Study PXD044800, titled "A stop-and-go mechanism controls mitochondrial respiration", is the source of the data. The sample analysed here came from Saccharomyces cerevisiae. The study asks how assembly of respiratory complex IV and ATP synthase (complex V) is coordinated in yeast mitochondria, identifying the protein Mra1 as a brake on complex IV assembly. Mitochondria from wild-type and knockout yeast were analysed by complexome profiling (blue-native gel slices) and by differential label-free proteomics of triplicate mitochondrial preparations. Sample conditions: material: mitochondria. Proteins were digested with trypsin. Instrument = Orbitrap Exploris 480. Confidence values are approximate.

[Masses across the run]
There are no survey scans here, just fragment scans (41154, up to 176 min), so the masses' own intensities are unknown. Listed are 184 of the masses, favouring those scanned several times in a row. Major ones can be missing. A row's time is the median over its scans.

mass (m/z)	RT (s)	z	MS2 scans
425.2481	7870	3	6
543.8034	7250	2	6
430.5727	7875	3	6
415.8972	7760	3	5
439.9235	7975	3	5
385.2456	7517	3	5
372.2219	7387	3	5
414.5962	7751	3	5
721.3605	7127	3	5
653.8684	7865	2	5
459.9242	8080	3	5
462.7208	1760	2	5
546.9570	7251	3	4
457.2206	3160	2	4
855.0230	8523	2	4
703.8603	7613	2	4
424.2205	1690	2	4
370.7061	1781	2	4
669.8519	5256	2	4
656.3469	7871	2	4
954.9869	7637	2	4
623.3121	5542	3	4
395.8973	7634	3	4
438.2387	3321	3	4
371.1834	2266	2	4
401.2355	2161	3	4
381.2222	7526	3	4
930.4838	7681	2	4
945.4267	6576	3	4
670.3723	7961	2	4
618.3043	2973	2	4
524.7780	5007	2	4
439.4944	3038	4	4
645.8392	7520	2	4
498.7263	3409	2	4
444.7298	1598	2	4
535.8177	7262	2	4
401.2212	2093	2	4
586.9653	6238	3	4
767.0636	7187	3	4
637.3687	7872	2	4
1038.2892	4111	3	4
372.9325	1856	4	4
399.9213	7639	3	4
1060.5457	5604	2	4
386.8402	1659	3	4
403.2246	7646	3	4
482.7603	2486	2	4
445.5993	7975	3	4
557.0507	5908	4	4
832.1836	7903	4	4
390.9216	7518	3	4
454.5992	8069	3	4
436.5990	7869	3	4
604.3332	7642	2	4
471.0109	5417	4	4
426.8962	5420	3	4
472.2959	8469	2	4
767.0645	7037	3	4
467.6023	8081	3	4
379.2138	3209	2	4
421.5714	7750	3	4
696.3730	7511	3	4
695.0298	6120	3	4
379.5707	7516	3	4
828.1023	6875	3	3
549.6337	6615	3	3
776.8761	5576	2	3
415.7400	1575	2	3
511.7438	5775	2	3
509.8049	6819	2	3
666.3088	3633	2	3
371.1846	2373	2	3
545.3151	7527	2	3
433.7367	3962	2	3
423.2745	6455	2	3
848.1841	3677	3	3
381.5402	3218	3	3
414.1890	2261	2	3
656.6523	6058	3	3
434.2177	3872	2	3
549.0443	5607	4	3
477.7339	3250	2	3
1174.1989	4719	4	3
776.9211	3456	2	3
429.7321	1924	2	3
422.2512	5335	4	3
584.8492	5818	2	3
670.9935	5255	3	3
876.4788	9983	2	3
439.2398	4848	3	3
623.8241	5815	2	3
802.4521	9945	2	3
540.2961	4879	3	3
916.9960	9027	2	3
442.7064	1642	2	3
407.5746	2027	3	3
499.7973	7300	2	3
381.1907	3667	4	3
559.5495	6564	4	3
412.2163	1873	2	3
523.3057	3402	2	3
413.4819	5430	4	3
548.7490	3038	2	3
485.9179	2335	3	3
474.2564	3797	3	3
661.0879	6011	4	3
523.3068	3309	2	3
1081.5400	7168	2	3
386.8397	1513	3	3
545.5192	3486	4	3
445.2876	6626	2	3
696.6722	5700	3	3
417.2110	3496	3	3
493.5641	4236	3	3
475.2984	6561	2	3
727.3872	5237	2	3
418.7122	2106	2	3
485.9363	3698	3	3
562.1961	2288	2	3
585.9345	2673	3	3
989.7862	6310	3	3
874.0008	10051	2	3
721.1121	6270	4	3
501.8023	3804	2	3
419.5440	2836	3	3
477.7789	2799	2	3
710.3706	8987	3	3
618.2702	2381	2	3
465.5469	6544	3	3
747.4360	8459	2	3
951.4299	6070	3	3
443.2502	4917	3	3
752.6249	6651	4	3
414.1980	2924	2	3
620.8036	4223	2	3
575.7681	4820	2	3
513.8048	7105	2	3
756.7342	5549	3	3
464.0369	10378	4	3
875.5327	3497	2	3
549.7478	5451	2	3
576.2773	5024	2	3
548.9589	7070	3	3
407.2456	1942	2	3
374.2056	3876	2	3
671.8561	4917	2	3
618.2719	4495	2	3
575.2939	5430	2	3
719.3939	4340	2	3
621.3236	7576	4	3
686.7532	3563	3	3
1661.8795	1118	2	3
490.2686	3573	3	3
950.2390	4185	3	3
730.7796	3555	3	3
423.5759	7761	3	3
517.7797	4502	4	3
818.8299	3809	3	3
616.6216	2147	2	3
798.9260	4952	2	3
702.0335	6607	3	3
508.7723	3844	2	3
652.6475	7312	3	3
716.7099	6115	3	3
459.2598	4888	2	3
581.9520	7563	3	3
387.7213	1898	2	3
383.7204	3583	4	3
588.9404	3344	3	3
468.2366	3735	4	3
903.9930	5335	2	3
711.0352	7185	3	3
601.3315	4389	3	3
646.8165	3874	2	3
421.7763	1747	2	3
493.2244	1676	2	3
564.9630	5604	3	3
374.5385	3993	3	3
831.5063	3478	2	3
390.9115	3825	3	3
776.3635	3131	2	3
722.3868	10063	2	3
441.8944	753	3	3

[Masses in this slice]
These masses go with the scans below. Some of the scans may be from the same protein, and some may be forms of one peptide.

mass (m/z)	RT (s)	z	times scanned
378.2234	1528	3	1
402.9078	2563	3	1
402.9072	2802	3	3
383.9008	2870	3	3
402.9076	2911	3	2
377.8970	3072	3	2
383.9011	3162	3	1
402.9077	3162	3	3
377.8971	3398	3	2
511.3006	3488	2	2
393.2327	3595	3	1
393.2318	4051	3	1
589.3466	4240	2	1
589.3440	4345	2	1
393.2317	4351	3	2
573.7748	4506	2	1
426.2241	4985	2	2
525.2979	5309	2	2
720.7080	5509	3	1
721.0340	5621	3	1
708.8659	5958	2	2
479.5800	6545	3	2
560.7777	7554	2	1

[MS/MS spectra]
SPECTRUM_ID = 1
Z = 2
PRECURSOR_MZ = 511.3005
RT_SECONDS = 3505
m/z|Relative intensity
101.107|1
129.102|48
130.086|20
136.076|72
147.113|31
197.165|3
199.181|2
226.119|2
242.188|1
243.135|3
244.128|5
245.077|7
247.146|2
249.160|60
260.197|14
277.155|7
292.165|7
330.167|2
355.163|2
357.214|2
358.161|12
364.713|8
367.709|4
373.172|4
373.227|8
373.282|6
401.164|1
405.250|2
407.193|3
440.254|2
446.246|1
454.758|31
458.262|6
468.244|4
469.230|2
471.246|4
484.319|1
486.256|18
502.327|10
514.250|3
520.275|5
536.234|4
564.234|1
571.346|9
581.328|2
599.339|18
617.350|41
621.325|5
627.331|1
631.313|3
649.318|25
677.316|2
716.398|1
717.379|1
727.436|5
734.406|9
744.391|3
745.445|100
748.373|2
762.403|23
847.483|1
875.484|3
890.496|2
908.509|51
Top candidate: LYKDEIIK
How sure: 0.99
Explained peaks:
- y6, 745.445
- imm Y, 136.076
- a2, 249.160
- y7, 908.509
- y1-H2O, 129.102
- y5, 617.350
- y7++, 454.758
- y1, 147.113
- b5, 649.318
- b6, 762.403
- y1-NH3, 130.086
- y5-H2O, 599.339
- internal KDEI, 486.256
- y2, 260.197
- internal DEI, 358.161
- y4, 502.327
- a6, 734.406
- y6-NH3++, 364.713
- y6++, 373.227
- internal YK, 292.165
- b2, 277.155
- internal DE, 245.077
- y3, 373.282
- internal KD, 244.128
- b4, 520.275
- a5, 621.325
- y6-H2O, 727.436
- internal KDE, 373.172
- internal YKDE, 536.234
- internal DEII, 471.246
- b7, 875.484
- internal EI, 243.135
- internal YKD, 407.193
- b5-H2O, 631.313
- b6-H2O, 744.391
- internal KDE-H2O, 355.163
- b3, 405.250
- y7-H2O, 890.496
- y2-H2O, 242.188
- imm K, 101.107
- y7-NH3++, 446.246

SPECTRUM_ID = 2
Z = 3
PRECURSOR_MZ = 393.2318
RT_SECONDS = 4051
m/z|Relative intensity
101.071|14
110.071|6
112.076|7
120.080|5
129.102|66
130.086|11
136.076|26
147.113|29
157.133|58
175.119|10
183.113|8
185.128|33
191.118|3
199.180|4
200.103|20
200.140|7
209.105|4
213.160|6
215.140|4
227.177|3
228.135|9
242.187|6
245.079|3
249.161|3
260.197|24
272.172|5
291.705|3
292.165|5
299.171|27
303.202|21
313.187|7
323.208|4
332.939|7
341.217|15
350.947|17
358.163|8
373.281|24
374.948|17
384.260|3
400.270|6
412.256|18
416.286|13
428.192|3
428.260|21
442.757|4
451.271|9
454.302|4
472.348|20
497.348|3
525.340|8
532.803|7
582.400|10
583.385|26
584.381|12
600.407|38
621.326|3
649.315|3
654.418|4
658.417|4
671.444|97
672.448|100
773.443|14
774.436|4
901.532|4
Against scan 1, the neutral mass is about 156.09 Da heavier. Recurring here: that scan's b5 and y1. Moved by the same mass, divided by the ion's charge: that scan's y2 to 416.286 (y3 here), y4 to 658.417 (y5 here), y5 to 773.443 (y6 here), y6 to 901.532 (y7 here), y6++ to 451.271 (y7++ here).
Top candidate: LYKDEIIK[+27.9949]K
How sure: 0.90
Explained peaks:
- y1-H2O, 129.102
- y1, 147.113
- imm Y, 136.076
- y2, 303.202
- y6, 773.443
- y3, 416.286
- y1-NH3, 130.086
- y7++, 451.271
- y8++, 532.803
- y7-NH3++, 442.757
- y5, 658.417
- y7, 901.532
- a5, 621.326
- a2, 249.161
- b5, 649.315

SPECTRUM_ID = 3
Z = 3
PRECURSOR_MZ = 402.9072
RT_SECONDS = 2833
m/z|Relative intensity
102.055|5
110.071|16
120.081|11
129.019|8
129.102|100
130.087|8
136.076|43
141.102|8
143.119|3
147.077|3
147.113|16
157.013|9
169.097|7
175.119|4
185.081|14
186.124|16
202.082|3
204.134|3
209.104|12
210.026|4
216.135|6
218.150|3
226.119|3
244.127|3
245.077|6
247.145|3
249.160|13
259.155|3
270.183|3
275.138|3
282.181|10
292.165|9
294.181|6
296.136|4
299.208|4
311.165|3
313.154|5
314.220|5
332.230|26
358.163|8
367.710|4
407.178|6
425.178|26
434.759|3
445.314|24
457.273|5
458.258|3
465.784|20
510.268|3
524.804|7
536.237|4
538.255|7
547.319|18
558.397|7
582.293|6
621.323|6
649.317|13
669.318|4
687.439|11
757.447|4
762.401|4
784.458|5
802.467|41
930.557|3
Relative to scan 2, this peptide measures about 29.03 Da heavier. The peaks in common include scan 2's b5 and y1. Moved by the same mass: scan 2's y2 to 332.230, y3 to 445.314, y5 to 687.439, y6 to 802.467, y7 to 930.557.
Top candidate: LYKDEIIK[+57.0215]K
How sure: 0.75
Explained peaks:
- y1-H2O, 129.102
- imm Y, 136.076
- y6, 802.467
- y2, 332.230
- y3, 445.314
- y7++, 465.784
- y8++, 547.319
- y1, 147.113
- b5, 649.317
- a2, 249.160
- y5, 687.439
- internal DEI, 358.163
- y1-NH3, 130.087
- y4, 558.397
- a5, 621.323
- y7-NH3++, 457.273
- y6-H2O, 784.458
- y2-H2O, 314.220
- imm E, 102.055
- b6, 762.401
- internal YKDE, 536.237
- y7, 930.557

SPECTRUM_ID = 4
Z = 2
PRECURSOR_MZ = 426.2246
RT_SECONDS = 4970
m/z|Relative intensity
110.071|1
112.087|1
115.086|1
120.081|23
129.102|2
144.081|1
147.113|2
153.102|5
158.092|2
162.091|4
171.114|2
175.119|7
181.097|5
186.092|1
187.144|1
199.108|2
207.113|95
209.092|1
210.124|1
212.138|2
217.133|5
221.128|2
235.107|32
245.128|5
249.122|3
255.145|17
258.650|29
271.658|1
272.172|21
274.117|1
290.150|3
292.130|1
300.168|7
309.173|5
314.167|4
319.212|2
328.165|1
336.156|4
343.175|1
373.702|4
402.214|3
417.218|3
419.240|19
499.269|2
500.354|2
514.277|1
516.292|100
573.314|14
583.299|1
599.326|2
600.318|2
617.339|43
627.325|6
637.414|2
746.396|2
Top candidate: SFTPFPR
How sure: 0.99
Explained peaks:
- y4, 516.292
- a2, 207.113
- y5, 617.339
- b2, 235.107
- y4++, 258.650
- imm F, 120.081
- y2, 272.172
- y3, 419.240
- y2-NH3, 255.145
- y5-H2O++, 300.168
- y1, 175.119
- y5++, 309.173
- internal PF-CO, 217.133
- internal TP-H2O, 181.097
- internal PF, 245.128
- y6-H2O++, 373.702
- b3, 336.156
- precursor-H2O++, 417.218
- internal FT, 249.122
- y3-NH3, 402.214
- y5-H2O, 599.326
- y4-NH3, 499.269
- y5-NH3, 600.318
- internal TP, 199.108
- internal TP-CO, 171.114
- y6-H2O, 746.396
- internal FT-CO, 221.128
- y1-NH3, 158.092
- imm R-NH3, 112.087

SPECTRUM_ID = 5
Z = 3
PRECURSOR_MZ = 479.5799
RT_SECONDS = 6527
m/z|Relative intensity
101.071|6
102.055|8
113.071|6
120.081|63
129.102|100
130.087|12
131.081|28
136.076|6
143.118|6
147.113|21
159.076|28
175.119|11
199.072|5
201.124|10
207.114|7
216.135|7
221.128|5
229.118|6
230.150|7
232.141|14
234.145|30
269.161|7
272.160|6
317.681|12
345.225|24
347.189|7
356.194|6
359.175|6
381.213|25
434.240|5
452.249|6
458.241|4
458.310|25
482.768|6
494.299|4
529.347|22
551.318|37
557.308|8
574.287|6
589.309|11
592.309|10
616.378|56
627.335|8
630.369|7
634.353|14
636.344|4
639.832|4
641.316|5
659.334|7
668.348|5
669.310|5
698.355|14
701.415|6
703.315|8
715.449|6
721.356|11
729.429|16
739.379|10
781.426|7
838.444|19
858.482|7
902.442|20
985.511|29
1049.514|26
Top candidate: TGTKFGFM[+15.9949]GLFSK
How sure: 0.99
Explained peaks:
- y1-H2O, 129.102
- imm F, 120.081
- y5, 551.318
- y2, 234.145
- y9-CH4SO, 985.511
- b2, 159.076
- a2, 131.081
- y9, 1049.514
- y3, 381.213
- y1, 147.113
- y8, 902.442
- y8-CH4SO, 838.444
- y6-CH4SO, 634.353
- y6, 698.355
- y1-NH3, 130.087
- y10++, 589.309
- b7, 739.379
- b6, 592.309
- y10-CH4SO++, 557.308
- y12-H2O++, 659.334
- internal TK, 230.150
- y7-CH4SO, 781.426
- y2-H2O, 216.135
- y12++, 668.348
- internal GTKF, 434.240
- y12-CH4SO++, 636.344
- y4, 494.299
- y11++, 639.832

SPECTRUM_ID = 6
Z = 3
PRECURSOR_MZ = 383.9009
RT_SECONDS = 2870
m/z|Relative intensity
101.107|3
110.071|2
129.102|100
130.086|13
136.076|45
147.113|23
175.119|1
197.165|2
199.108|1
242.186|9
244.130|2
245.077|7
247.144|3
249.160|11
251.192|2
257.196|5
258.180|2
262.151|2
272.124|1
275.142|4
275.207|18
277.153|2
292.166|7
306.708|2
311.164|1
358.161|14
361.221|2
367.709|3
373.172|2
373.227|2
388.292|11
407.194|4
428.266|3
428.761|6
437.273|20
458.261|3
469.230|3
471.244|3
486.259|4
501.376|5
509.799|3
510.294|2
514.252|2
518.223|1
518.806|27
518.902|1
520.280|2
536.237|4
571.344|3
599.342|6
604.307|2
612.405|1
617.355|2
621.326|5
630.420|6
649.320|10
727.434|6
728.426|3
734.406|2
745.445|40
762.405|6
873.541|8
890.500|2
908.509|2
Relative to scan 2, the neutral mass is about 27.99 Da lighter. Recurring here: that scan's b5 and y1. Shifted by that mass: that scan's y2 to 275.207, y3 to 388.292, y5 to 630.420, y6 to 745.445, y7 to 873.541.
Top candidate: LYKDEIIKK
How sure: 0.99
Explained peaks:
- y1-H2O, 129.102
- imm Y, 136.076
- y6, 745.445
- y8++, 518.806
- y1, 147.113
- y7++, 437.273
- y2, 275.207
- internal DEI, 358.161
- y1-NH3, 130.086
- y3, 388.292
- a2, 249.160
- b5, 649.320
- internal IK, 242.186
- y7, 873.541
- internal YK, 292.166
- internal DE, 245.077
- y7-NH3++, 428.761
- y5, 630.420
- b6, 762.405
- y6-H2O, 727.434
- y2-H2O, 257.196
- y4, 501.376
- a5, 621.326
- internal YKDE, 536.237
- internal YKD, 407.194
- internal KDEI, 486.259
- internal DEII, 471.244
- y8-H2O++, 509.799
- y6-NH3, 728.426
- imm K, 101.107
- y7-H2O++, 428.266
- internal KD, 244.130
- b2, 277.153
- b4, 520.280
- y8-NH3++, 510.294
- y5-H2O++, 306.708
- a6, 734.406
- y2-NH3, 258.180
- internal KDE, 373.172
- y6++, 373.227
- y4++, 251.192
- y5-H2O, 612.405

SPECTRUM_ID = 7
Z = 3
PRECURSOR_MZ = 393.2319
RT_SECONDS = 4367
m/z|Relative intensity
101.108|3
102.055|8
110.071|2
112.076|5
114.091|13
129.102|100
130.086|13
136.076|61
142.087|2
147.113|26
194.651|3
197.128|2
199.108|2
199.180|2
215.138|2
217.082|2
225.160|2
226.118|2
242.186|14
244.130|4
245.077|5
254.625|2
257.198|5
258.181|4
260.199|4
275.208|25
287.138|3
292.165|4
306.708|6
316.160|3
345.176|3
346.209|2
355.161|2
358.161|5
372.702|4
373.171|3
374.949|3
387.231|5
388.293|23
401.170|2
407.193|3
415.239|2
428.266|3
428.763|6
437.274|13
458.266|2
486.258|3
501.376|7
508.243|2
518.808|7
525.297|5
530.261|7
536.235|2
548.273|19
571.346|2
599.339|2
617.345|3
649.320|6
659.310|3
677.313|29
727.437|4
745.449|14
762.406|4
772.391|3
Against scan 6, the neutral mass is about 27.99 Da heavier. Shared peaks include that scan's y1, y2, y3, y4, y6, y7++ and y8++. Moved by the same mass: that scan's b4 to 548.273, b5 to 677.313.
Top candidate: [+27.9949]-LYKDEIIKK
How sure: 0.90
Explained peaks:
- y1-H2O, 129.102
- imm Y, 136.076
- b5, 677.313
- y1, 147.113
- y2, 275.208
- y3, 388.293
- b4, 548.273
- internal IK, 242.186
- y6, 745.449
- a1, 114.091
- y1-NH3, 130.086
- y7++, 437.274
- imm E, 102.055
- b4-H2O, 530.261
- y4, 501.376
- y8++, 518.808
- a5, 649.320
- y7-NH3++, 428.763
- y5-H2O++, 306.708
- internal DE, 245.077
- internal DEI, 358.161
- y2-H2O, 257.198
- precursor-H2O+++, 387.231
- internal YK, 292.165
- y2-NH3, 258.181
- y6-H2O, 727.437
- internal KD, 244.130
- b5-H2O, 659.310
- internal KDEI, 486.258
- imm K, 101.108
- y3++, 194.651
- internal YKD, 407.193
- b2-H2O, 287.138
- b6-H2O, 772.391
- y7-H2O++, 428.266
- internal KDE, 373.171
- internal YKDE, 536.235
- y8+++, 346.209
- internal KDE-H2O, 355.161
- internal DE-CO, 217.082
- b3-H2O, 415.239
- b1, 142.087

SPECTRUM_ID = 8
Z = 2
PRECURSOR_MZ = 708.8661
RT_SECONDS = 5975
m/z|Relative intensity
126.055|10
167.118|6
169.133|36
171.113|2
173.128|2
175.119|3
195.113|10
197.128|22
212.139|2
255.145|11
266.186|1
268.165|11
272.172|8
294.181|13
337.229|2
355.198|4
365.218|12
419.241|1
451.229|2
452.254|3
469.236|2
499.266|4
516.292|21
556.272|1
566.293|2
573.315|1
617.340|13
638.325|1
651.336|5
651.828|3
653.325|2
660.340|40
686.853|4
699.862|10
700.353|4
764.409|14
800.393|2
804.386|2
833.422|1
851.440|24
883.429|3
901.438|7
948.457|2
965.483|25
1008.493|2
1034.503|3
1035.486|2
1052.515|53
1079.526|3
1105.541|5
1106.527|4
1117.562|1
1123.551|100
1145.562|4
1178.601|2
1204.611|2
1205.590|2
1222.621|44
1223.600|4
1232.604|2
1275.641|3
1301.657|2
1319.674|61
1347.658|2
Against scan 4, this peptide measures about 565.28 Da heavier. Shared peaks include that scan's y1, y2, y3, y4 and y5. Shifted by that mass: that scan's b2 to 800.393 (b8 here), b3 to 901.438 (b9 here).
Top candidate: PPVASNSFTPFPR
How sure: 0.99
Explained peaks:
- y10, 1123.551
- y12, 1319.674
- y9, 1052.515
- y11, 1222.621
- y12++, 660.340
- internal PV-CO, 169.133
- y8, 965.483
- y7, 851.440
- internal PV, 197.128
- y4, 516.292
- y6, 764.409
- b3, 294.181
- y5, 617.340
- b4, 365.218
- y2-NH3, 255.145
- internal PVA, 268.165
- b2, 195.113
- precursor-H2O++, 699.862
- y2, 272.172
- b9, 901.438
- a2, 167.118
- y12-H2O++, 651.336
- y10-H2O, 1105.541
- y10-NH3, 1106.527
- precursor-NH3++, 700.353
- b11, 1145.562
- internal PVAS, 355.198
- y4-NH3, 499.266
- b5, 452.254
- y1, 175.119
- y12-NH3++, 651.828
- y9-H2O, 1034.503
- b9-H2O, 883.429
- y8-NH3, 948.457
- y9-NH3, 1035.486
- b6, 566.293
- b7, 653.325
- y11-NH3, 1205.590
- y12-H2O, 1301.657
- internal VA, 171.113
- b8, 800.393
- y11-H2O, 1204.611
- internal PVASNS, 556.272
- y7-H2O, 833.422
- y3, 419.241
- a11, 1117.562
- a3, 266.186

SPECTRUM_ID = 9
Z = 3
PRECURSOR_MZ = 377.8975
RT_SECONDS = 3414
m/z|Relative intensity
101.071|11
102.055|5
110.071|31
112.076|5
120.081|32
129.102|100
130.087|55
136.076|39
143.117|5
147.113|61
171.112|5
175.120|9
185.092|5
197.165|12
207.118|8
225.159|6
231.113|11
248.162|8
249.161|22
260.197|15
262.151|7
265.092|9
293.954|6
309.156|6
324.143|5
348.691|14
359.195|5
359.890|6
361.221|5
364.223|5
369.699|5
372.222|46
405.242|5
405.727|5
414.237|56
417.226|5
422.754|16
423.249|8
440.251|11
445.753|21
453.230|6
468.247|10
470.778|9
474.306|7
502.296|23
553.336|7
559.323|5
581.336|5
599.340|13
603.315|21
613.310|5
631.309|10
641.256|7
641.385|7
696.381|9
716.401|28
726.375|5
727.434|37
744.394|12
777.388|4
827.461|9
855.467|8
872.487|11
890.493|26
Relative to scan 1, the neutral mass is about 110.08 Da heavier. Recurring here: scan 1's y1 and y2. Shifted by that mass: scan 1's b6 to 872.487 (b7 here), y5 to 727.434 (y6 here).
Top candidate: KLYKD[-18.0106]EIIK
How sure: 0.60
Other candidates: KLYKDE[-18.0106]IIK [0.30]
Explained peaks, taking the likeliest candidate:
- y1-H2O, 129.102
- y1, 147.113
- y1-NH3, 130.087
- precursor-NH3+++, 372.222
- imm Y, 136.076
- y6, 727.434
- y7, 890.493
- y8++, 502.296
- y7++, 445.753
- y2, 260.197
- y5, 599.340
- b7, 872.487
- internal KD[-18.0106]EI, 468.247
- b7-NH3, 855.467
- b2-NH3, 225.159
- y6++, 364.223
- imm E, 102.055

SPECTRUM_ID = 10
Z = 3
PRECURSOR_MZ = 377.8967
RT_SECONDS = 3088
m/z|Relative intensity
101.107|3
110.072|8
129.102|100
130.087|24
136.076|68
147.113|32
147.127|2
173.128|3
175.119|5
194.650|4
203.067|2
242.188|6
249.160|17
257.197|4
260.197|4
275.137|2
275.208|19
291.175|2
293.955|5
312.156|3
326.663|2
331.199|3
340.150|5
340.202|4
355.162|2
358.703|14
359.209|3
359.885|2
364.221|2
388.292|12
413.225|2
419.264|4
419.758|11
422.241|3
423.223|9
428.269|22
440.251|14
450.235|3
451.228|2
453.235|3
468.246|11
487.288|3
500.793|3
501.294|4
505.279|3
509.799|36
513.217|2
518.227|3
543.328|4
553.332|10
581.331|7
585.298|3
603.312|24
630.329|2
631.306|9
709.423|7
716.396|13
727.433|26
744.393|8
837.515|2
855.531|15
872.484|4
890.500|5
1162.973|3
Relative to scan 6, this peptide measures about 18.01 Da lighter. Shared peaks include that scan's y1, y2 and y3. Shifted by that mass, divided by the ion's charge: that scan's b5 to 631.306, b6 to 744.393, y6 to 727.433, y6++ to 364.221, y7 to 855.531.
Top candidate: LYKD[-18.0106]EIIKK
How sure: 0.65
Other candidates: LYKDE[-18.0106]IIKK [0.25]
Explained peaks, taking the likeliest candidate:
- y1-H2O, 129.102
- imm Y, 136.076
- y8++, 509.799
- y1, 147.113
- y6, 727.433
- a5, 603.312
- y1-NH3, 130.087
- y7++, 428.269
- y2, 275.208
- a2, 249.160
- y7, 855.531
- a6, 716.396
- y3, 388.292
- internal KD[-18.0106]EI, 468.246
- y7-NH3++, 419.758
- b5, 631.306
- b6, 744.393
- y6-H2O, 709.423
- internal IK, 242.188
- internal D[-18.0106]EI, 340.150
- y2-H2O, 257.197
- y7-H2O++, 419.264
- y3++, 194.650
- y8+++, 340.202
- imm K, 101.107
- internal D[-18.0106]EII, 453.235
- internal YKD[-18.0106]E, 518.227
- y8-H2O++, 500.793
- internal KD[-18.0106]E, 355.162
- y6++, 364.221
- y7-H2O, 837.515

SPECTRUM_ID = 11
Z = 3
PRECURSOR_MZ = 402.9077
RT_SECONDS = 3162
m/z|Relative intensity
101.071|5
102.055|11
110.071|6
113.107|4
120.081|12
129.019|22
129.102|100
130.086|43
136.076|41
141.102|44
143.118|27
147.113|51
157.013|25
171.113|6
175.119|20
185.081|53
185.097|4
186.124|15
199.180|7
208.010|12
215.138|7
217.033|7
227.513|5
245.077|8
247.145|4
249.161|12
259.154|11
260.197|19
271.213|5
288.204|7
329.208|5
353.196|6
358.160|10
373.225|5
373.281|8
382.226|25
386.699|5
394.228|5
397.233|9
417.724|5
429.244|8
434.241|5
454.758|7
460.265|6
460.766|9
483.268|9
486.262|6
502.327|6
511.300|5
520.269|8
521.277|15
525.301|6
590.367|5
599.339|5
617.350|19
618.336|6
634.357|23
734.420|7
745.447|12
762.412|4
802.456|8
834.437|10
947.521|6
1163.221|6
Compared with scan 1, this peptide measures about 185.11 Da heavier. Shared peaks include that scan's y1, y2, y3, y4, y5, y6, y6++ and y7++. Shifted by that mass: that scan's b3 to 590.367 (b4 here), b5 to 834.437 (b6 here), b6 to 947.521 (b7 here).
Top candidate: K[+57.0215]LYKDEIIK
How sure: 0.75
Other candidates: [+57.0215]-KLYKDEIIK [0.15]
Explained peaks, taking the likeliest candidate:
- y1-H2O, 129.102
- y1, 147.113
- b2-H2O++, 141.102
- y1-NH3, 130.086
- imm Y, 136.076
- y5, 617.350
- y2, 260.197
- y6, 745.447
- imm E, 102.055
- internal DEI, 358.160
- b6, 834.437
- precursor-NH3+++, 397.233
- y3, 373.281
- y7++, 454.758
- y4, 502.327
- b7, 947.521
- b5++, 353.196
- y8++, 511.300
- b6++, 417.724
- b4, 590.367
- y6++, 373.225
- y5-H2O, 599.339
- a2, 271.213

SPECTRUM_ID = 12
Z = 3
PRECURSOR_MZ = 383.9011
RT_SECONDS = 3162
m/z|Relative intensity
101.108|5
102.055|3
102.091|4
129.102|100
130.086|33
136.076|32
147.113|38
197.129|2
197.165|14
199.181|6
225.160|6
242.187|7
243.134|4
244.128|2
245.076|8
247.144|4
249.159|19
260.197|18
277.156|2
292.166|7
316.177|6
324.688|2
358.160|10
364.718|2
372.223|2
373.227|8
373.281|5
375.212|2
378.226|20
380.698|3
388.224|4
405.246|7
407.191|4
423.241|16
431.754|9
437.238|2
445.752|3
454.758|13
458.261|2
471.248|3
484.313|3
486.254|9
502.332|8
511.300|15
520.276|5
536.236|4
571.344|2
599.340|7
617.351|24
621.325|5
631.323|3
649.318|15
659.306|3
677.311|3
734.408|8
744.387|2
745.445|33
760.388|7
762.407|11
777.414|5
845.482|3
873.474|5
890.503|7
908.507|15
Compared with scan 1, this peptide measures about 128.10 Da heavier. The peaks in common include that scan's y1, y2, y3, y5, y6, y6++, y7 and y7++. Shifted by that mass: scan 1's b2 to 405.246 (b3 here), b5 to 777.414 (b6 here), b6 to 890.503 (b7 here).
Top candidate: KLYKDEIIK
How sure: 0.99
Explained peaks:
- y1-H2O, 129.102
- y1, 147.113
- y6, 745.445
- y1-NH3, 130.086
- imm Y, 136.076
- y5, 617.351
- precursor-NH3+++, 378.226
- internal LY-CO, 249.159
- y2, 260.197
- y8++, 511.300
- y7, 908.507
- y7++, 454.758
- internal DEI, 358.160
- internal KDEI, 486.254
- y6++, 373.227
- internal DE, 245.076
- b3, 405.246
- b6-NH3, 760.388
- y5-H2O, 599.340
- b7, 890.503
- internal YK, 292.166
- b2, 242.187
- b2-NH3, 225.160
- b5-NH3++, 316.177
- y3, 373.281
- b6, 777.414
- a1, 101.108
- internal LYKD, 520.276
- b7-NH3, 873.474
- internal YKDE, 536.236
- b3-NH3, 388.224
- internal YKD, 407.191
- internal EI, 243.134
- y4-H2O, 484.313
- internal DEII, 471.248
- b7++, 445.752
- b6-NH3++, 380.698
- imm E, 102.055
- b7-NH3++, 437.238
- internal LY, 277.156
- internal KD, 244.128
- b5++, 324.688

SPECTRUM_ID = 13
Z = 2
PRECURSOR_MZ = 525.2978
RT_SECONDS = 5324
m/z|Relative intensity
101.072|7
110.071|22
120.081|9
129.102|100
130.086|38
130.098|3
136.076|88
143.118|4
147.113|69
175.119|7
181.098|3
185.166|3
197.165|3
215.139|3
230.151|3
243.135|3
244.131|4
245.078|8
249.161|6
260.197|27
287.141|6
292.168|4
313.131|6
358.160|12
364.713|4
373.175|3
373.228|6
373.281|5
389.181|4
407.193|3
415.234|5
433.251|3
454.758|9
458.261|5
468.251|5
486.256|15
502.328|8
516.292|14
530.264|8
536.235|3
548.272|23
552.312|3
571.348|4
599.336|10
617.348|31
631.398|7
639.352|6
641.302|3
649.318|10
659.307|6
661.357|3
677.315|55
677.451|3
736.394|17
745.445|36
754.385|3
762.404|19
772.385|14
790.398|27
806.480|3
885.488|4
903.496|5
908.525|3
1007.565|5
Compared with scan 1, this peptide measures about 27.99 Da heavier. Recurring here: that scan's y1, y2, y3, y4, y5, y6, y6++ and y7++. Moved by the same mass: scan 1's b4 to 548.272, b5 to 677.315, b6 to 790.398.
Top candidate: [+27.9949]-LYKDEIIK
How sure: 0.90
Explained peaks:
- y1-H2O, 129.102
- imm Y, 136.076
- y1, 147.113
- b5, 677.315
- y1-NH3, 130.086
- y6, 745.445
- y5, 617.348
- b6, 790.398
- y2, 260.197
- b4, 548.272
- a6, 762.404
- internal KDEI, 486.256
- precursor-H2O++, 516.292
- b6-H2O, 772.385
- internal DEI, 358.160
- a5, 649.318
- y5-H2O, 599.336
- y7++, 454.758
- internal DE, 245.078
- b4-H2O, 530.264
- y4, 502.328
- b2-H2O, 287.141
- b5-H2O, 659.307
- y6++, 373.228
- b3-H2O, 415.234
- y3, 373.281
- internal YK, 292.168
- y6-NH3++, 364.713
- internal KD, 244.131
- internal KDE, 373.175
- internal YKDE, 536.235
- internal EI-CO, 215.139
- internal EI, 243.135
- internal YKD, 407.193

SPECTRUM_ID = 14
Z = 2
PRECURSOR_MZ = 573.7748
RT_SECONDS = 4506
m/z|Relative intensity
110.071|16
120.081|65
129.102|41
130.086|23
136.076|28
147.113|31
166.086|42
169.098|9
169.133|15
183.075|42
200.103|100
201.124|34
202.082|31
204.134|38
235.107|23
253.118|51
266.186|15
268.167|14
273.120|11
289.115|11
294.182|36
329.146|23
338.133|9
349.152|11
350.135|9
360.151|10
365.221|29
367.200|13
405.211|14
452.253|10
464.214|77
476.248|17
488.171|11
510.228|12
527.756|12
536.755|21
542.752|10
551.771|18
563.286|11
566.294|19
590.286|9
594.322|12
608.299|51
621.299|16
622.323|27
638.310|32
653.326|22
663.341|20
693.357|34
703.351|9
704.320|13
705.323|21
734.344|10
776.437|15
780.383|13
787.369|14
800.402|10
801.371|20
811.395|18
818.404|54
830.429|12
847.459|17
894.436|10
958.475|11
Top candidate: AQEPPVASNSF
How sure: 0.99
Explained peaks:
- b2, 200.103
- imm F, 120.081
- y8, 818.404
- y2, 253.118
- y1, 166.086
- b2-NH3, 183.075
- internal PPV, 294.182
- b7, 693.357
- internal PPVA, 365.221
- b6, 622.323
- b3, 329.146
- y2-H2O, 235.107
- y8-NH3, 801.371
- internal PPVASN, 566.294
- internal PVA, 268.167
- y7-NH3, 704.320
- b8, 780.383
- a6, 594.322
- y3-H2O, 349.152
- internal ASN, 273.120
- internal SNS, 289.115
- internal ASNS, 360.151
- b9, 894.436
- internal PPVAS, 452.253
- y3-NH3, 350.135

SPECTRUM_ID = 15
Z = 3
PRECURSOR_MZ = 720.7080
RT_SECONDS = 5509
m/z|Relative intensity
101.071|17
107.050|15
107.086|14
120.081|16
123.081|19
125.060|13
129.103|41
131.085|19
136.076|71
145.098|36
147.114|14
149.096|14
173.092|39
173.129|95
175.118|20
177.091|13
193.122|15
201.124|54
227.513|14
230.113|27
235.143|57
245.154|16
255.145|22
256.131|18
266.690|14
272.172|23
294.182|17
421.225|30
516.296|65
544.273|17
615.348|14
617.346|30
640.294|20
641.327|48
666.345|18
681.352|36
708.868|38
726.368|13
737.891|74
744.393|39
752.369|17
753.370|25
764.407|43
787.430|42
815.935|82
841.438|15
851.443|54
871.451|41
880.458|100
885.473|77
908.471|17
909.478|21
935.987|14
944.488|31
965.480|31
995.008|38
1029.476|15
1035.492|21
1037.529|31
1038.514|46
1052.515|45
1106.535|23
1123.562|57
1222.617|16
Compared with scan 8, this peptide measures about 743.38 Da heavier. Recurring here: scan 8's y4, y5, y6, y7, y8, y9, y10 and y11.
Top candidate: TVSKAQEPPVASNSFTPFPR
How sure: 0.99
Explained peaks:
- a2, 173.129
- y4, 516.296
- y10, 1123.562
- b5-H2O++, 235.143
- b2, 201.124
- y7, 851.443
- y9, 1052.515
- y6, 764.407
- b17++, 871.451
- b7, 744.393
- y13++, 708.868
- y8, 965.480
- b8++, 421.225
- y5, 617.346
- y10-NH3, 1106.535
- y2, 272.172
- y2-NH3, 255.145
- y9-NH3, 1035.492
- y1, 175.118
- internal PPV, 294.182
- imm Q, 101.071
- y11, 1222.617
- imm F, 120.081
- b8, 841.438
- b18-H2O++, 935.987
- b6, 615.348
- b7-H2O, 726.368

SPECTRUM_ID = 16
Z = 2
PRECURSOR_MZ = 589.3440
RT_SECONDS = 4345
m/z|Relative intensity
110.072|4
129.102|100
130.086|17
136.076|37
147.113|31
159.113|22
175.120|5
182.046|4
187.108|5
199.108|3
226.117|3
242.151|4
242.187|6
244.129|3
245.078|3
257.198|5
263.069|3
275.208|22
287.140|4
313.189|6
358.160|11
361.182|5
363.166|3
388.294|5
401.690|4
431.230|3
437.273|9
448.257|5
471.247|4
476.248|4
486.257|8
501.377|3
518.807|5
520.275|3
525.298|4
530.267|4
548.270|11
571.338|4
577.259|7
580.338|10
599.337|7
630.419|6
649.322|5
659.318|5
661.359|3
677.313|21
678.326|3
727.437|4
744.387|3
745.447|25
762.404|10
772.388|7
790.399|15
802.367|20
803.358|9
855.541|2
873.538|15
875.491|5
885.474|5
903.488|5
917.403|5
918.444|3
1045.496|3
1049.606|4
Same neutral mass as scan 7, in a different charge state and at about the same time. Shared peaks include that scan's b5, y1, y2, y3, y4, y6, y7++ and y8++.
Top candidate: [+27.9949]-LYKDEIIKK
How sure: 0.85
Explained peaks:
- y1-H2O, 129.102
- imm Y, 136.076
- y1, 147.113
- y6, 745.447
- y2, 275.208
- b5, 677.313
- y1-NH3, 130.086
- y7, 873.538
- b6, 790.399
- internal DEI, 358.160
- b4, 548.270
- precursor-H2O++, 580.338
- a6, 762.404
- y7++, 437.273
- internal KDEI, 486.257
- b6-H2O, 772.388
- y5, 630.419
- internal IK, 242.187
- y3, 388.294
- a5, 649.322
- b7, 903.488
- y8++, 518.807
- y2-H2O, 257.198
- a7, 875.491
- b7-H2O, 885.474
- b4-H2O, 530.267
- internal DEII, 471.247
- y6-H2O, 727.437
- b2-H2O, 287.140
- internal KD, 244.129
- a4, 520.275
- internal DE, 245.078
- y4, 501.377
- y7-H2O, 855.541

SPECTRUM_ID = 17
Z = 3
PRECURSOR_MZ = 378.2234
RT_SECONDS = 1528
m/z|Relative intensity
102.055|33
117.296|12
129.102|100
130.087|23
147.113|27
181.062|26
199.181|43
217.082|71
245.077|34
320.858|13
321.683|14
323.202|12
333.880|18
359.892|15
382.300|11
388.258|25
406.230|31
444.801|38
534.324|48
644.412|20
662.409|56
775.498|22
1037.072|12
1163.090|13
Top candidate: DEIIKKTGTK
How sure: 0.99
Explained peaks:
- y1-H2O, 129.102
- a2, 217.082
- y6, 662.409
- y5, 534.324
- y8++, 444.801
- b2, 245.077
- imm E, 102.055
- y4, 406.230
- y1, 147.113
- y7++, 388.258
- y1-NH3, 130.087
- y7, 775.498
- y6-H2O, 644.412
- y6-NH3++, 323.202

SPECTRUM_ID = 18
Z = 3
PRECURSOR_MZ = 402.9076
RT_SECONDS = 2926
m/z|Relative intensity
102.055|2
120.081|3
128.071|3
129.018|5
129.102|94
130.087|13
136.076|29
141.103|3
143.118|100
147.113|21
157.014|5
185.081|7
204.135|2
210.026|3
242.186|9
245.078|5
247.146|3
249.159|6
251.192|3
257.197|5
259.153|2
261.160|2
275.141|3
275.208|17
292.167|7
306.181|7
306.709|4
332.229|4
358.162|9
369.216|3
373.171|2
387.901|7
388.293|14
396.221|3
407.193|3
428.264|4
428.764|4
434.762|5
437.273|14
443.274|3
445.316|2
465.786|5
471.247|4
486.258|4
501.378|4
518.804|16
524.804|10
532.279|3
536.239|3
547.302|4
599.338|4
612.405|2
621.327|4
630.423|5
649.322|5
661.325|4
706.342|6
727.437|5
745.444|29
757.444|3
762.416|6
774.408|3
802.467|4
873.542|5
Against scan 6, the neutral mass is about 57.02 Da heavier. The peaks in common include that scan's y3, y4, y4++, y5, y6, y7, y7++ and y8++. Moved by the same mass: that scan's b5 to 706.342.
Top candidate: [+57.0215]-LYKDEIIKK
How sure: 0.90
Explained peaks:
- a1, 143.118
- y1-H2O, 129.102
- y6, 745.444
- imm Y, 136.076
- y1, 147.113
- y2, 275.208
- y8++, 518.804
- y7++, 437.273
- y3, 388.293
- y1-NH3, 130.087
- internal IK, 242.186
- internal DEI, 358.162
- a2, 306.181
- internal YK, 292.167
- b5, 706.342
- y7, 873.542
- y2-H2O, 257.197
- internal DE, 245.078
- y5, 630.423
- y6-H2O, 727.437
- y7-NH3++, 428.764
- internal KDEI, 486.258
- y4, 501.378
- internal DEII, 471.247
- y5-H2O++, 306.709
- y7-H2O++, 428.264
- internal YKD, 407.193
- y4++, 251.192
- internal YKDE, 536.239
- imm E, 102.055
- internal KDE, 373.171
- y5-H2O, 612.405

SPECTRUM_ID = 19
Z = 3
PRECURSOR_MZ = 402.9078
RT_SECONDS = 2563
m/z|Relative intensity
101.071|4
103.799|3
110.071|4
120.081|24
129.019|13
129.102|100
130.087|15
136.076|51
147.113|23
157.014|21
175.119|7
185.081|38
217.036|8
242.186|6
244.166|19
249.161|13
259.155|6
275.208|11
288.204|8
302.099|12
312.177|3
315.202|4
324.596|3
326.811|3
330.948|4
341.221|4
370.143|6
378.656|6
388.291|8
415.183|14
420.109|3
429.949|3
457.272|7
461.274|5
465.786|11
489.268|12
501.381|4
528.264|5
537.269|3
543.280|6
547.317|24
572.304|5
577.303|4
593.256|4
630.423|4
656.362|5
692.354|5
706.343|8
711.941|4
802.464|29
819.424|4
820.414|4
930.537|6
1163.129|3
Same precursor as scan 18, but 6 min earlier. A modification may sit on another residue here, which would move the fragments between the two sites. Recurring here: that scan's b5, y1, y2, y3, y4 and y5.
Top candidate: LYKD[+57.0215]EIIKK
How sure: 0.70
Explained peaks:
- y1-H2O, 129.102
- imm Y, 136.076
- y6, 802.464
- y8++, 547.317
- y1, 147.113
- y1-NH3, 130.087
- internal D[+57.0215]EI, 415.183
- a2, 249.161
- y7++, 465.786
- y2, 275.208
- y3, 388.291
- b5, 706.343
- y7-NH3++, 457.272
- internal KD[+57.0215]EI, 543.280
- internal D[+57.0215]EII, 528.264
- b4, 577.303
- internal YKD[+57.0215]E, 593.256
- y4, 501.381
- b6, 819.424
- y5, 630.423

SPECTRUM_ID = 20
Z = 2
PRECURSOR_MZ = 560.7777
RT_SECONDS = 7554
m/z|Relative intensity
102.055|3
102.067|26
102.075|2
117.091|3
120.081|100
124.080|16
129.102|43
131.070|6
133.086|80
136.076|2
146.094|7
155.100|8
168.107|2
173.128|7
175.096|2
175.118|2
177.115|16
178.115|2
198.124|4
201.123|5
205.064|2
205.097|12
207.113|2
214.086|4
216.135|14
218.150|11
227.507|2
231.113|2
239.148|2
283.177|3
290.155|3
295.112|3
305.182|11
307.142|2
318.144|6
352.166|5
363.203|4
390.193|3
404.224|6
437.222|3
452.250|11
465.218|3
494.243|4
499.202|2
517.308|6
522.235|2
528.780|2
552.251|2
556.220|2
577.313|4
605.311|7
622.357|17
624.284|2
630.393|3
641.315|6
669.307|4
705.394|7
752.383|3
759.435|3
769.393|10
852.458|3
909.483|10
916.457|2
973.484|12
Top candidate: FGFM[+15.9949]GLFSKA
How sure: 0.99
Explained peaks:
- imm F, 120.081
- y6, 622.357
- y9, 973.484
- b2, 205.097
- y3, 305.182
- y2, 218.150
- y4, 452.250
- y7, 769.393
- y9-CH4SO, 909.483
- b6-CH4SO, 605.311
- y7-CH4SO, 705.394
- a6, 641.315
- y2-NH3, 201.123
- b3, 352.166
- internal FSK, 363.203
- b6, 669.307
- internal FM[+15.9949]GL, 465.218
- y8-CH4SO, 852.458
- b4, 499.202
- precursor-CH4SO++, 528.780
- y8, 916.457
- b5, 556.220

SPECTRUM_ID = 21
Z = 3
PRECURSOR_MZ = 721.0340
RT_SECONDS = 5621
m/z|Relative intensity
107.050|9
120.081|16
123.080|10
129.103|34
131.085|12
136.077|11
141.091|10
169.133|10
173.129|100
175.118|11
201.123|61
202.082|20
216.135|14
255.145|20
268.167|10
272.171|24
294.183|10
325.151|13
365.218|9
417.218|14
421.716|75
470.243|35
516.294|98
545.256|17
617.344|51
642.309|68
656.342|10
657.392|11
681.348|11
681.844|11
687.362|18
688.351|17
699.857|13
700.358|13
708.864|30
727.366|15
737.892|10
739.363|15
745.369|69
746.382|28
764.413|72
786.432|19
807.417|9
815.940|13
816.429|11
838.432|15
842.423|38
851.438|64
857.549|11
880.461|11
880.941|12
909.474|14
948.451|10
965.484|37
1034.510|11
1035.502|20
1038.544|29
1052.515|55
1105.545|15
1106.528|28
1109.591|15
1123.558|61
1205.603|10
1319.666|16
Compared with scan 15, the neutral mass is about 0.98 Da heavier. Recurring here: scan 15's y4, y5, y6, y7, y8, y9, y10 and y13++. Moved by the same mass, divided by the ion's charge: scan 15's b7 to 745.369, b8 to 842.423, b8++ to 421.716.
Top candidate: TVSKAQ[+0.9840]EPPVASNSFTPFPR
How sure: 0.95
Explained peaks:
- a2, 173.129
- y4, 516.294
- b8++, 421.716
- y6, 764.413
- b7, 745.369
- y7, 851.438
- y10, 1123.558
- b2, 201.123
- y9, 1052.515
- y5, 617.344
- b8, 842.423
- y8, 965.484
- b9++, 470.243
- y13++, 708.864
- b10, 1038.544
- y10-NH3, 1106.528
- y2, 272.171
- y9-NH3, 1035.502
- internal SN, 202.082
- y2-NH3, 255.145
- imm F, 120.081
- y12, 1319.666
- b11, 1109.591
- b7-H2O, 727.366
- y10-H2O, 1105.545
- y7-H2O++, 417.218
- internal SK, 216.135
- y13-NH3++, 700.358
- y13-H2O++, 699.857
- y9-H2O, 1034.510
- y1, 175.118
- internal PVA, 268.167
- internal PPV, 294.183
- y8-NH3, 948.451
- y11-NH3, 1205.603
- internal PPVA, 365.218

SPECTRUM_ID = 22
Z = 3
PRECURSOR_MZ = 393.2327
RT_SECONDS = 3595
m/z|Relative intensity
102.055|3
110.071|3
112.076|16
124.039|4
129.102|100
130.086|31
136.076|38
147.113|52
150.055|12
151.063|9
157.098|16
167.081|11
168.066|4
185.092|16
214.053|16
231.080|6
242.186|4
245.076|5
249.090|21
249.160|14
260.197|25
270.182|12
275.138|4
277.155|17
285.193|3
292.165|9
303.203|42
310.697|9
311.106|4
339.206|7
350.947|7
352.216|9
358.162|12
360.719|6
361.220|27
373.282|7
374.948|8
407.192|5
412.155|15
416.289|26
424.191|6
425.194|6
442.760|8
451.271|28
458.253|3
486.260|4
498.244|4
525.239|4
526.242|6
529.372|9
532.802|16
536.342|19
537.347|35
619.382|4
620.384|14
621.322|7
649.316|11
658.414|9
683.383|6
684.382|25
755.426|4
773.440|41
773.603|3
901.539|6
Same precursor as scan 2, but 8 min earlier. Shared peaks include that scan's y1, y2, y3, y5, y6, y7, y7++ and y8++.
Top candidate: LYKDEIIK[+27.9949]K
How sure: 0.90
Explained peaks:
- y1-H2O, 129.102
- y1, 147.113
- y2, 303.203
- y6, 773.440
- imm Y, 136.076
- y1-NH3, 130.086
- y7++, 451.271
- y3, 416.289
- b2, 277.155
- y8++, 532.802
- a2, 249.160
- internal DEI, 358.162
- b5, 649.316
- y5, 658.414
- y4, 529.372
- y7-NH3++, 442.760
- a5, 621.322
- y7, 901.539
- internal YKD, 407.192
- y6-H2O, 755.426
- internal KDEI, 486.260
- y2-H2O, 285.193
- imm E, 102.055

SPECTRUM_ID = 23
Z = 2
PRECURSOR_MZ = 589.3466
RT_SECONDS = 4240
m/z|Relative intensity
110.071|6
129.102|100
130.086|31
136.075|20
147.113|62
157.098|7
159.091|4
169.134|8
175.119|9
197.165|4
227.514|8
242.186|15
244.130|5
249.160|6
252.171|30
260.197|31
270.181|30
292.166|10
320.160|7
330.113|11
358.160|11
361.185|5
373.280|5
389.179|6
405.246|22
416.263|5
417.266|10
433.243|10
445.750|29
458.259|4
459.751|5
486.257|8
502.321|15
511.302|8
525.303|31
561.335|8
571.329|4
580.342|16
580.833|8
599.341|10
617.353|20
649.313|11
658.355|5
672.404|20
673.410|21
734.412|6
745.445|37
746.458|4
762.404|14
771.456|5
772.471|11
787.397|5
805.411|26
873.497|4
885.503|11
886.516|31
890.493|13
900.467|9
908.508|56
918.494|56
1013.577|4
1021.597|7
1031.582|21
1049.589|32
Compared with scan 12, this peptide measures about 28.00 Da heavier. Shared peaks include that scan's y1, y2, y3, y5, y6, y7 and y8++. Shifted by that mass, divided by the ion's charge: scan 12's b2 to 270.181, b3 to 433.243, b6 to 805.411, b7 to 918.494, b7++ to 459.751.
Top candidate: [+27.9949]-KLYKDEIIK
How sure: 0.80
Other candidates: K[+27.9949]LYKDEIIK [0.05]
Explained peaks, taking the likeliest candidate:
- a1, 129.102
- y1, 147.113
- y7, 908.508
- b7, 918.494
- y6, 745.445
- y1-NH3, 130.086
- y2, 260.197
- b2-H2O, 252.171
- b2, 270.181
- y7-H2O++, 445.750
- b6, 805.411
- a3, 405.246
- b8, 1031.582
- y5, 617.353
- imm Y, 136.075
- precursor-H2O++, 580.342
- a2, 242.186
- y4, 502.321
- y7-H2O, 890.493
- internal DEI, 358.160
- y5-H2O, 599.341
- internal YK, 292.166
- b3, 433.243
- precursor-NH3++, 580.833
- y8++, 511.302
- internal KDEI, 486.257
- b4, 561.335
- b1, 157.098
- y8, 1021.597
- y3, 373.280
- b5-H2O, 658.355
- internal KD, 244.130
- b6-H2O, 787.397
- b7++, 459.751
- b8-H2O, 1013.577

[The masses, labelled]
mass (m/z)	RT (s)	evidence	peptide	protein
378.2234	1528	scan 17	DEIIKKTGTK	KGD2
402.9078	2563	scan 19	LYKD[+57.0215]EIIKK (uncertain)	KGD2, if the peptide is right
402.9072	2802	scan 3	LYKDEIIK[+57.0215]K (uncertain)	KGD2, if the peptide is right
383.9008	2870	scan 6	LYKDEIIKK	KGD2
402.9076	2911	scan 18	[+57.0215]-LYKDEIIKK	KGD2
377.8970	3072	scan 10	LYKD[-18.0106]EIIKK (site uncertain)	KGD2
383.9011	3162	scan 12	KLYKDEIIK	KGD2
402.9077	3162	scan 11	K[+57.0215]LYKDEIIK (site uncertain)	KGD2
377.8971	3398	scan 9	KLYKD[-18.0106]EIIK (site uncertain)	KGD2
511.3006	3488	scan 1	LYKDEIIK	KGD2
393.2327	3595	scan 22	LYKDEIIK[+27.9949]K	KGD2
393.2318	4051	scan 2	LYKDEIIK[+27.9949]K	KGD2
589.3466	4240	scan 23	[+27.9949]-KLYKDEIIK (site uncertain)	KGD2
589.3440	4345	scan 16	[+27.9949]-LYKDEIIKK	KGD2
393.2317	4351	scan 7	[+27.9949]-LYKDEIIKK	KGD2
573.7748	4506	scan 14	AQEPPVASNSF	KGD2
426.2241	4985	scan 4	SFTPFPR	KGD2
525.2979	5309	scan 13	[+27.9949]-LYKDEIIK	KGD2
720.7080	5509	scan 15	TVSKAQEPPVASNSFTPFPR	KGD2
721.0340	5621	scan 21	TVSKAQ[+0.9840]EPPVASNSFTPFPR	KGD2
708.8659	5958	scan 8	PPVASNSFTPFPR	KGD2
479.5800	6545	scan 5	TGTKFGFM[+15.9949]GLFSK	KGD2
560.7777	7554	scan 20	FGFM[+15.9949]GLFSKA	KGD2

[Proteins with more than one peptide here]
- Scans 1, 2, 4, 5, 6, 7, 8, 9, 10, 11, 12, 13, 14, 15, 16, 17, 18, 20, 21, 22 and 23: 10 peptides of Dihydrolipoyllysine-residue succinyltransferase component of 2-oxoglutarate dehydrogenase complex, mitochondrial (KGD2, P19262). These scans cover residues 214-233 and 277-300 of its 463 residues. Scans 3 and 19 may belong here too.